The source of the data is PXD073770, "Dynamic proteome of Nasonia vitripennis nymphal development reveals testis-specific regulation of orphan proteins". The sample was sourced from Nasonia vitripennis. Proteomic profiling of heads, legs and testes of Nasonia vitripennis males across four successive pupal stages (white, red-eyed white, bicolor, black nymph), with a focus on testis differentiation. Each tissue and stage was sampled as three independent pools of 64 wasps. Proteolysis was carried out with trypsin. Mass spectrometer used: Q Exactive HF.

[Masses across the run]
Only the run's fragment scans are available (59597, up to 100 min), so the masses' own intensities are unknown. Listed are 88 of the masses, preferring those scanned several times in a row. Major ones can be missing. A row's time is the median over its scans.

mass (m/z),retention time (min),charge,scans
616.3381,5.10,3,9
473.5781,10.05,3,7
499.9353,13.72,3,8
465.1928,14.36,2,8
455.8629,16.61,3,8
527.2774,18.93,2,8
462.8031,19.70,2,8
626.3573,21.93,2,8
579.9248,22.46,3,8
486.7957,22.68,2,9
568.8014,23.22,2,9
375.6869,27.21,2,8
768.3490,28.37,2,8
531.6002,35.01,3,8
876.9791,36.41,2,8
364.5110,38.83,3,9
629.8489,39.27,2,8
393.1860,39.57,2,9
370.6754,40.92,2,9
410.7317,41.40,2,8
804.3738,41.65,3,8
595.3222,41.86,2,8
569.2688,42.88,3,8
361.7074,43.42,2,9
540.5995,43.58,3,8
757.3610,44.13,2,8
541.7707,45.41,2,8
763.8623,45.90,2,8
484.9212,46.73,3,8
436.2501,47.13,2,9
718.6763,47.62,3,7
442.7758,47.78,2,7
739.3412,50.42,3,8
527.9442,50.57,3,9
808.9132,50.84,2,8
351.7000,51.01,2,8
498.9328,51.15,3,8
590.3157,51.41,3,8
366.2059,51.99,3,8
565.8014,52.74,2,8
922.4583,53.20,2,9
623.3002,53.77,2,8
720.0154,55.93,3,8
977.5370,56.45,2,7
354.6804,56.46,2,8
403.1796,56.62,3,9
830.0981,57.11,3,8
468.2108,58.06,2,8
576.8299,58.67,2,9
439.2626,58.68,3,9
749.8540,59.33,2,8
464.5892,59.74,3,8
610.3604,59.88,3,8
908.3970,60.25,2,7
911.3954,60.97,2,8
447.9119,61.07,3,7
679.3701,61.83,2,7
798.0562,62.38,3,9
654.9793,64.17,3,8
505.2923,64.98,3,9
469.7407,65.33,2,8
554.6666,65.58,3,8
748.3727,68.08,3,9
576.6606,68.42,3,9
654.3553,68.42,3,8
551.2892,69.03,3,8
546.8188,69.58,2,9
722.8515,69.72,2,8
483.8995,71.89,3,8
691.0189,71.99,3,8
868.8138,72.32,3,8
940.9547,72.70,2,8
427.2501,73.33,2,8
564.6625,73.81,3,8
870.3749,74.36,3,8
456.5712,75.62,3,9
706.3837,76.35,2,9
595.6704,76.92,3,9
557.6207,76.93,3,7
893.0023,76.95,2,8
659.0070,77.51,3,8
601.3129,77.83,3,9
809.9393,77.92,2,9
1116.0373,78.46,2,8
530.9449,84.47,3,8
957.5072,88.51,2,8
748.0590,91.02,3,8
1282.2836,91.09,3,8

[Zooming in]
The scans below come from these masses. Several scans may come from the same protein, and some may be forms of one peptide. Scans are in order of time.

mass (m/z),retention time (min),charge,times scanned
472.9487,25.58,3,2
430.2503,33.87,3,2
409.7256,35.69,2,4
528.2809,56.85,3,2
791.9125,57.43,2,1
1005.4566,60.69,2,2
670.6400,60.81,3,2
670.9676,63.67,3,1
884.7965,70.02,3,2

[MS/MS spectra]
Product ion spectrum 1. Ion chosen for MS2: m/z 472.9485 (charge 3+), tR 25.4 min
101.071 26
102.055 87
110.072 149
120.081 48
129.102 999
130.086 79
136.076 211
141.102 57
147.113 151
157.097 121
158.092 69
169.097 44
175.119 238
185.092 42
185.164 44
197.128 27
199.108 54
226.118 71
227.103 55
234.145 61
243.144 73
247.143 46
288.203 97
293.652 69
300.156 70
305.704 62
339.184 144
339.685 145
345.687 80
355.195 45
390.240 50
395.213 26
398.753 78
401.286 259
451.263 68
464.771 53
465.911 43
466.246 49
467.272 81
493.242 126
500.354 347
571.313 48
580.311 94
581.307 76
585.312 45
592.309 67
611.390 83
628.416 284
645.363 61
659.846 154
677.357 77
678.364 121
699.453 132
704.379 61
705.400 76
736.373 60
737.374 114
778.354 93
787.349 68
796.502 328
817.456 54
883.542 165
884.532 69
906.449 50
Peak assignments:
y1 +R	175.119
y2 +I	288.203
y3 +L	401.286
y4 +V	500.354
y5 +Q	628.416
y6 +A	699.453
y7 +P	796.502
y7++	398.753
y8 +S	883.542
b7++	395.213
y1-NH3	158.092
y5-NH3	611.390
y7-NH3++	390.240
parent-NH3+++	467.272
YNKS internal	493.242
imm(Q)	101.071
imm(Y)	136.076
Best candidate: KYNKSPAQVLIR
Match probability: 98%

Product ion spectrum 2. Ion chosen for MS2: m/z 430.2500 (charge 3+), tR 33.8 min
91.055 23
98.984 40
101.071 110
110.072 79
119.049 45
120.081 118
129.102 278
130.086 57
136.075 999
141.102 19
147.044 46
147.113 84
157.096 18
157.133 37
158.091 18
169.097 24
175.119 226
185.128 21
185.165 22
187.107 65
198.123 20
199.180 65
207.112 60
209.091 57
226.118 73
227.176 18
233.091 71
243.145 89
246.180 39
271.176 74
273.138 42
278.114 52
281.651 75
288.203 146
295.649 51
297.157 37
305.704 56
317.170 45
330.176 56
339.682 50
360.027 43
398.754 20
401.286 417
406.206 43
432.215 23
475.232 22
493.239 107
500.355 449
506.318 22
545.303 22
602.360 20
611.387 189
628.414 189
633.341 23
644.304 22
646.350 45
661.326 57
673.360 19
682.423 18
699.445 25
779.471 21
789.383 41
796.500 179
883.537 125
Against scan 1, the neutral mass is about 128.10 Da lighter. Recurring here: that scan's y2, y3, y4, y5, y6, y7, y7++ and y8.
Peak assignments:
y1 +R	175.119
y2 +I	288.203
y3 +L	401.286
y4 +V	500.355
y5 +Q	628.414
y6 +A	699.445
y7 +P	796.500
y7++	398.754
y8 +S	883.537
y9++ +K	506.318
b2 +YN	278.114
b3 +K	406.206
b4 +S	493.239
b5++ +P	295.649
b6 +A	661.326
b7 +Q	789.383
y1-NH3	158.091
y2-NH3	271.176
y5-NH3	611.387
y6-NH3	682.423
y7-NH3	779.471
b4-H2O	475.232
b6-NH3	644.304
PA-CO internal	141.102
PA internal	169.097
LI-CO internal	199.180
LI internal	227.176
NK internal	243.145
PAQ internal	297.157
NKS internal	330.176
imm(Q)	101.071
imm(Y)	136.075
Best candidate: YNKSPAQVLIR
Match probability: 99%

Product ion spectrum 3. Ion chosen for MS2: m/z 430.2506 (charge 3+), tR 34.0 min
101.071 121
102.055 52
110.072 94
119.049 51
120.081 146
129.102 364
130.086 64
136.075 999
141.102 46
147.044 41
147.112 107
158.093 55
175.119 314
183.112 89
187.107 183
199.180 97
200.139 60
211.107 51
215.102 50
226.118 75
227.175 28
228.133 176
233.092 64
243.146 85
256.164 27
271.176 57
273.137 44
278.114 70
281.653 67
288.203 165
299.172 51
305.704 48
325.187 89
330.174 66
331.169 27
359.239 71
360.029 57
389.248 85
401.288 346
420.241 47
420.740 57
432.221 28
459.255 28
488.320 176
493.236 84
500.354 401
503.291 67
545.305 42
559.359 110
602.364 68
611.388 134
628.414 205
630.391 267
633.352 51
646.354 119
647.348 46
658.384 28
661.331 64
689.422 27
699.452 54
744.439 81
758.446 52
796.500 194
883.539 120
The same precursor as scan 2 and at about the same time. Recurring here: that scan's y1, y2, y3, y4, y5, y6, y7 and y8.
Peak assignments:
y1 +R	175.119
y2 +I	288.203
y3 +L	401.288
y4 +V	500.354
y5 +Q	628.414
y6 +A	699.452
y7 +P	796.500
y8 +S	883.539
b2 +YN	278.114
b4 +KS	493.236
b6 +PA	661.331
b6++	331.169
y1-NH3	158.093
y2-NH3	271.176
y5-NH3	611.388
LI-CO internal	199.180
LI internal	227.175
NK internal	243.146
NKS internal	330.174
imm(Q)	101.071
imm(Y)	136.075
Best candidate: YNKSPAQVLIR
Match probability: 99%
Looks chimeric with: LNAAVTIR (2+), giving b2 228.133, b3 299.172, y3 389.248, y4 488.320, y5 559.359, y6 630.391, y7 744.439

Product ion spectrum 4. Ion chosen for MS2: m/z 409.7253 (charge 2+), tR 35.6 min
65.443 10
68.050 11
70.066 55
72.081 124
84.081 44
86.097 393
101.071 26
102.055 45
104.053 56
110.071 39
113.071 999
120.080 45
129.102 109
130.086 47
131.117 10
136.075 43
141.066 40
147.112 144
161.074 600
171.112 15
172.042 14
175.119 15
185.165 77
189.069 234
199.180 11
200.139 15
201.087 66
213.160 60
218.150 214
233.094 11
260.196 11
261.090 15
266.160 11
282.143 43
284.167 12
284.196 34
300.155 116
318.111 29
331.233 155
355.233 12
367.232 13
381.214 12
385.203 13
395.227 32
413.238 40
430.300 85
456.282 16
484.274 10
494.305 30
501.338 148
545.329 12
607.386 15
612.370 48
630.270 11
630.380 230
Peak assignments:
y1 +K	147.112
y2 +A	218.150
y3 +L	331.233
y4 +V	430.300
y5 +A	501.338
y6 +E	630.380
y7++ +M	381.214
b2 +GM	189.069
b3 +E	318.111
y1-H2O	129.102
y1-NH3	130.086
y2-H2O	200.139
y6-H2O	612.370
a2	161.074
AV internal	171.112
VL-CO internal	185.165
EA internal	201.087
VL internal	213.160
ME-CO internal	233.094
ME internal	261.090
EAV-H2O internal	282.143
AVL internal	284.196
EAV internal	300.155
AVLA internal	355.233
EAVL internal	413.238
imm(V)	72.081
imm(K-NH3)	84.081
imm(L/I)	86.097
imm(E)	102.055
imm(M)	104.053
Best candidate: GMEAVLAK
Match probability: 99%

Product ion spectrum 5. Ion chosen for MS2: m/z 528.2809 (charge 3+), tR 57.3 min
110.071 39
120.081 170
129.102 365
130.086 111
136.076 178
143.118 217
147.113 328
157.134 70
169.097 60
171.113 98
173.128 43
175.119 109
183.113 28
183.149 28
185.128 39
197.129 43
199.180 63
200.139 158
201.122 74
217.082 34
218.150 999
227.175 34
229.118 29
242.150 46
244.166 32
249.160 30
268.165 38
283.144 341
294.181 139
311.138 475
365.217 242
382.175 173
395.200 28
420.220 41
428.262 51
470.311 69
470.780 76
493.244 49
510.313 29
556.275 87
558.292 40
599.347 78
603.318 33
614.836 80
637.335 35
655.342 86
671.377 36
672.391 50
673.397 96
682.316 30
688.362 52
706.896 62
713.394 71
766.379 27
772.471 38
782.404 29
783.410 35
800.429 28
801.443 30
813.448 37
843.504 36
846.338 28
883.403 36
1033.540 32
Peak assignments:
y1 +K	147.113
y2 +F	294.181
y4 +FD	556.275
y5 +V	655.342
y6 +Q	783.410
b4	470.311
b5 +E	599.347
b6 +N	713.394
b7 +S	800.429
y1-H2O	129.102
y1-NH3	130.086
y5-H2O	637.335
y6-NH3	766.379
b7-H2O	782.404
imm(F)	120.081
Best candidate: SRILENSQVFDFK
Match probability: 99%

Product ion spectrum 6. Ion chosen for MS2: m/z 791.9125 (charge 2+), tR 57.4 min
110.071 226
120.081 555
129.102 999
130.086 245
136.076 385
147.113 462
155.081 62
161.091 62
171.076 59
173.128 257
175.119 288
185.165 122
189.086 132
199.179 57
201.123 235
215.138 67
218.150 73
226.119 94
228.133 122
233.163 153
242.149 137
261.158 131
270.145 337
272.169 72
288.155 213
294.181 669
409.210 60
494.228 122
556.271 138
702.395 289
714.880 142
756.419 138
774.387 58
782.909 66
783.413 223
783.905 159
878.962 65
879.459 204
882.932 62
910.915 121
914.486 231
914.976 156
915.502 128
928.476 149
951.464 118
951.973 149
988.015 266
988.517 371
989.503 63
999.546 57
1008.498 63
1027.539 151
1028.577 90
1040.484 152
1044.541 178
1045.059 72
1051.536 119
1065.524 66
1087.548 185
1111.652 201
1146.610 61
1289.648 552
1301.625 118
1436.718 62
Same neutral mass as scan 5, in a different charge state and at about the same time. Shared peaks include scan 5's y1, y2, y4 and y6.
Peak assignments:
y1 +K	147.113
y2 +F	294.181
y3 +D	409.210
y4 +F	556.271
y6 +QV	783.413
b8	928.476
b9 +V	1027.539
b11 +FD	1289.648
b12 +F	1436.718
y1-H2O	129.102
y1-NH3	130.086
parent-H2O++	782.909
imm(F)	120.081
Best candidate: SRILENSQVFDFK
Match probability: 98%

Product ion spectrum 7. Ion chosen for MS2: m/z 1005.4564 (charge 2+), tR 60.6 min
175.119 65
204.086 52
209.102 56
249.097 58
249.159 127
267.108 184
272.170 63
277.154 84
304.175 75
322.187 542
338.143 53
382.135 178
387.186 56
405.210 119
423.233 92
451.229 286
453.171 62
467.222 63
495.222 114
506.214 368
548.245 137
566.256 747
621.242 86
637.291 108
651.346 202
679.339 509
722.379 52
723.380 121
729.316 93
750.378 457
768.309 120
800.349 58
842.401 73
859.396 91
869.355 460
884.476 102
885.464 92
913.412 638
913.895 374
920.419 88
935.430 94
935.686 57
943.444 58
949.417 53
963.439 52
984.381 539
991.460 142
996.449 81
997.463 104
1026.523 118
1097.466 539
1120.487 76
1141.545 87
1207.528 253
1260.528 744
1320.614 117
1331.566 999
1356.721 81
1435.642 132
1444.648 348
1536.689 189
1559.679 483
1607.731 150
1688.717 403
Peak assignments:
y1 +R	175.119
y4 +C[Carbamidomethyl]NG	506.214
y5 +D	621.242
y6 +F	768.309
y7 +T	869.355
y8 +D	984.381
y9 +I	1097.466
y10 +Y	1260.528
y11 +A	1331.566
y12 +I	1444.648
y13 +D	1559.679
y14 +E	1688.717
b3 +LAH	322.187
b4 +E	451.229
b5 +D	566.256
b6 +I	679.339
b7 +A	750.378
b9 +YI	1026.523
b10 +D	1141.545
b3-H2O	304.175
b5-H2O	548.245
a4	423.233
a6	651.346
a7	722.379
parent-H2O++	996.449
AH internal	209.102
HE-H2O internal	249.097
YI-CO internal	249.159
HE internal	267.108
YI internal	277.154
AHE internal	338.143
HED internal	382.135
AHED internal	453.171
HEDI internal	495.222
Best candidate: LAHEDIAYIDTFDC[Carbamidomethyl]NGR
Match probability: 99%

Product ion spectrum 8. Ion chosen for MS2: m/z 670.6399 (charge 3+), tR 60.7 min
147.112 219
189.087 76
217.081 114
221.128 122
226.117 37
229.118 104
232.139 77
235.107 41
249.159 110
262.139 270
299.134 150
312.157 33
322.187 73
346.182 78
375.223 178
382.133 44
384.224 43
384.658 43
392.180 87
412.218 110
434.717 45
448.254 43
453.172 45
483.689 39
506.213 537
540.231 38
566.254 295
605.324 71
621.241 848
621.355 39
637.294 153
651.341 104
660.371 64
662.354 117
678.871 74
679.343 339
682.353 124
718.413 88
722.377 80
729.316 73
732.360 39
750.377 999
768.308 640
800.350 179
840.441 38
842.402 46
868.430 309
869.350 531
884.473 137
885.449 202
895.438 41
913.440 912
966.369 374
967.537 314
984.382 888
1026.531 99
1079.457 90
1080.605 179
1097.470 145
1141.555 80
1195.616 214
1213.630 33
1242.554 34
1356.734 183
The same neutral mass as scan 7, at another charge and at about the same time. Shared peaks include scan 7's b9, b10, y4, y5, y6, y7, y8 and y9.
Peak assignments:
y2 +GR	232.139
y3 +N	346.182
y4 +C[Carbamidomethyl]	506.213
y5 +D	621.241
y6 +F	768.308
y6++	384.658
y7 +T	869.350
y8 +D	984.382
y9 +I	1097.470
b3 +LAH	322.187
b4++ +E	226.117
b5 +D	566.254
b6 +I	679.343
b7 +A	750.377
b8 +Y	913.440
b9 +I	1026.531
b10 +D	1141.555
y8-H2O	966.369
y8-H2O++	483.689
y9-H2O	1079.457
y9-H2O++	540.231
b7-H2O	732.360
b8-H2O	895.438
a6	651.341
a8	885.449
DT-CO internal	189.087
DT internal	217.081
DI internal	229.118
AY internal	235.107
HED internal	382.133
YID internal	392.180
AHED internal	453.172
Best candidate: LAHEDIAYIDTFDC[Carbamidomethyl]NGR
Match probability: 99%

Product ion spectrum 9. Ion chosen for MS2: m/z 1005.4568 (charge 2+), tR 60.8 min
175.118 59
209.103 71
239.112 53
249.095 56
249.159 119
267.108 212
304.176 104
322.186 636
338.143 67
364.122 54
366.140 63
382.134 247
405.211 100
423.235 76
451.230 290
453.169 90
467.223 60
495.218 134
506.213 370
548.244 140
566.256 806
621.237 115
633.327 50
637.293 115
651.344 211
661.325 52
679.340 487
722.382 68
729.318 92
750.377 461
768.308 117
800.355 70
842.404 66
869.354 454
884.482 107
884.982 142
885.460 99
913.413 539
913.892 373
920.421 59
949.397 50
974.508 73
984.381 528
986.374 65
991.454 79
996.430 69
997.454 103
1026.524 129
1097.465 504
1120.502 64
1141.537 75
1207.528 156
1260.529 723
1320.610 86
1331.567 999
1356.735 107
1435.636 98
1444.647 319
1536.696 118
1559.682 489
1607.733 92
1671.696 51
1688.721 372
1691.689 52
The same precursor as scan 7 and at about the same time. The peaks in common include scan 7's y7, y8, y9, y10, y11, y12, y13 and y14.
Peak assignments:
y1 +R	175.118
y4 +C[Carbamidomethyl]NG	506.213
y5 +D	621.237
y6 +F	768.308
y7 +T	869.354
y8 +D	984.381
y9 +I	1097.465
y10 +Y	1260.529
y11 +A	1331.567
y12 +I	1444.647
y13 +D	1559.682
y14 +E	1688.721
b3 +LAH	322.186
b4 +E	451.230
b5 +D	566.256
b6 +I	679.340
b7 +A	750.377
b9 +YI	1026.524
y14-NH3	1671.696
b3-H2O	304.176
b5-H2O	548.244
b6-H2O	661.325
a4	423.235
a6	651.344
a7	722.382
AH internal	209.103
HE-CO internal	239.112
HE-H2O internal	249.095
HE internal	267.108
AHE internal	338.143
HED-H2O internal	364.122
HED internal	382.134
AHED internal	453.169
HEDI internal	495.218
Best candidate: LAHEDIAYIDTFDC[Carbamidomethyl]NGR
Match probability: 99%

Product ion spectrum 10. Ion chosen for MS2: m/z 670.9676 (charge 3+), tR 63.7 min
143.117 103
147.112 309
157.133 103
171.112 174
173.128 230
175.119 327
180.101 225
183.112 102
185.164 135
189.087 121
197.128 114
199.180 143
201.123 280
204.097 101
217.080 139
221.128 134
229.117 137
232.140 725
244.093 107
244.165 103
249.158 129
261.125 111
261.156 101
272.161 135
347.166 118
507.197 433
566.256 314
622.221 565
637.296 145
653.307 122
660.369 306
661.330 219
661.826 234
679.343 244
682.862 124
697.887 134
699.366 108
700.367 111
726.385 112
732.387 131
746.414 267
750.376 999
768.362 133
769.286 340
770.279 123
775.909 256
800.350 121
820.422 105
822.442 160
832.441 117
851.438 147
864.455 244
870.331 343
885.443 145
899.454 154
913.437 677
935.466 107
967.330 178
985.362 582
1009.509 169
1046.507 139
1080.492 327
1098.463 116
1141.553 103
Relative to scan 9, the neutral mass is about 0.98 Da heavier. Recurring here: scan 9's b5, b6, b7 and y1. Moved by the same mass: scan 9's y4 to 507.197, y5 to 622.221, y6 to 769.286, y7 to 870.331, y8 to 985.362.
Peak assignments:
y1 +R	175.119
y2 +G	232.140
y3 +N[Deamidated]	347.166
y4 +C[Carbamidomethyl]	507.197
y5 +D	622.221
y6 +F	769.286
y7 +T	870.331
y8 +D	985.362
y9 +I	1098.463
b5	566.256
b6 +I	679.343
b7 +A	750.376
b8 +Y	913.437
b10 +ID	1141.553
b6-H2O	661.330
a2	157.133
a8	885.443
DT-CO internal	189.087
DI-CO internal	201.123
DT internal	217.080
DI internal	229.117
Best candidate: LAHEDIAYIDTFDC[Carbamidomethyl]N[Deamidated]GR
Match probability: 99%

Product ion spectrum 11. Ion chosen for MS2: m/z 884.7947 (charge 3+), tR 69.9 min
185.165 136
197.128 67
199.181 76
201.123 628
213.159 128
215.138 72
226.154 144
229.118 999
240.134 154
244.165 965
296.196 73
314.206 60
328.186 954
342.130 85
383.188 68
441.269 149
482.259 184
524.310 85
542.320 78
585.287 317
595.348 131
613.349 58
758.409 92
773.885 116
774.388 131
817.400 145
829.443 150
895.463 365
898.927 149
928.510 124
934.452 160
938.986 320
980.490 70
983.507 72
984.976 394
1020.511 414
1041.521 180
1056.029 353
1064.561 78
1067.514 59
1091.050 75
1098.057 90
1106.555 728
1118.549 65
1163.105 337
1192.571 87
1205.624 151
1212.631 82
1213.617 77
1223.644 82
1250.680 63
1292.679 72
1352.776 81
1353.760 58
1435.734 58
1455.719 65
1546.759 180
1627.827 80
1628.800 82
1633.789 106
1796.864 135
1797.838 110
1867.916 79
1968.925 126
Peak assignments:
y2 +PK	244.165
y5 +PED	585.287
y10	1223.644
y12 +PD	1435.734
y16++	895.463
y17++ +S	938.986
y18++ +Y	1020.511
y19++ +A	1056.029
y20++ +T	1106.555
y21++ +I	1163.105
y22++ +V	1212.631
b2 +DI	229.118
b3 +V	328.186
b4 +I	441.269
b5 +T	542.320
b6 +A	613.349
y2-H2O	226.154
b5-H2O	524.310
b6-H2O	595.348
b7-H2O	758.409
a2	201.123
IV-CO internal	185.165
IT-H2O internal	197.128
IV internal	213.159
IT internal	215.138
VIT-H2O internal	296.196
VIT internal	314.206
PED internal	342.130
Best candidate: DIVITAYSPLGSPDRPWAKPEDPK
Match probability: 90%

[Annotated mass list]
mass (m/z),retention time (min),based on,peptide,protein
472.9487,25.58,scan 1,KYNKSPAQVLIR,NADP-dependent oxidoreductase domain-containing protein (A0A7M6UVA9)
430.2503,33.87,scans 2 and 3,YNKSPAQVLIR,NADP-dependent oxidoreductase domain-containing protein (A0A7M6UVA9)
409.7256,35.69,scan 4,GMEAVLAK,NADP-dependent oxidoreductase domain-containing protein (A0A7M6UVA9)
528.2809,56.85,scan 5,SRILENSQVFDFK,NADP-dependent oxidoreductase domain-containing protein (A0A7M6UVA9)
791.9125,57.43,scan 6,SRILENSQVFDFK,NADP-dependent oxidoreductase domain-containing protein (A0A7M6UVA9)
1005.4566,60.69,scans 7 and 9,LAHEDIAYIDTFDC[Carbamidomethyl]NGR,NADP-dependent oxidoreductase domain-containing protein (A0A7M6UVA9)
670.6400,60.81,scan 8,LAHEDIAYIDTFDC[Carbamidomethyl]NGR,NADP-dependent oxidoreductase domain-containing protein (A0A7M6UVA9)
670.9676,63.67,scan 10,LAHEDIAYIDTFDC[Carbamidomethyl]N[Deamidated]GR,NADP-dependent oxidoreductase domain-containing protein (A0A7M6UVA9)
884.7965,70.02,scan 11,DIVITAYSPLGSPDRPWAKPEDPK,NADP-dependent oxidoreductase domain-containing protein (A0A7M6UVA9)

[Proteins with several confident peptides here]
- Scans 1, 2, 3, 4, 5, 6, 7, 8, 9, 10 and 11: 6 peptides of NADP-dependent oxidoreductase domain-containing protein (A0A7M6UVA9). These scans cover residues 148-155, 206-229, 242-253 and 270-299 of its 318 residues.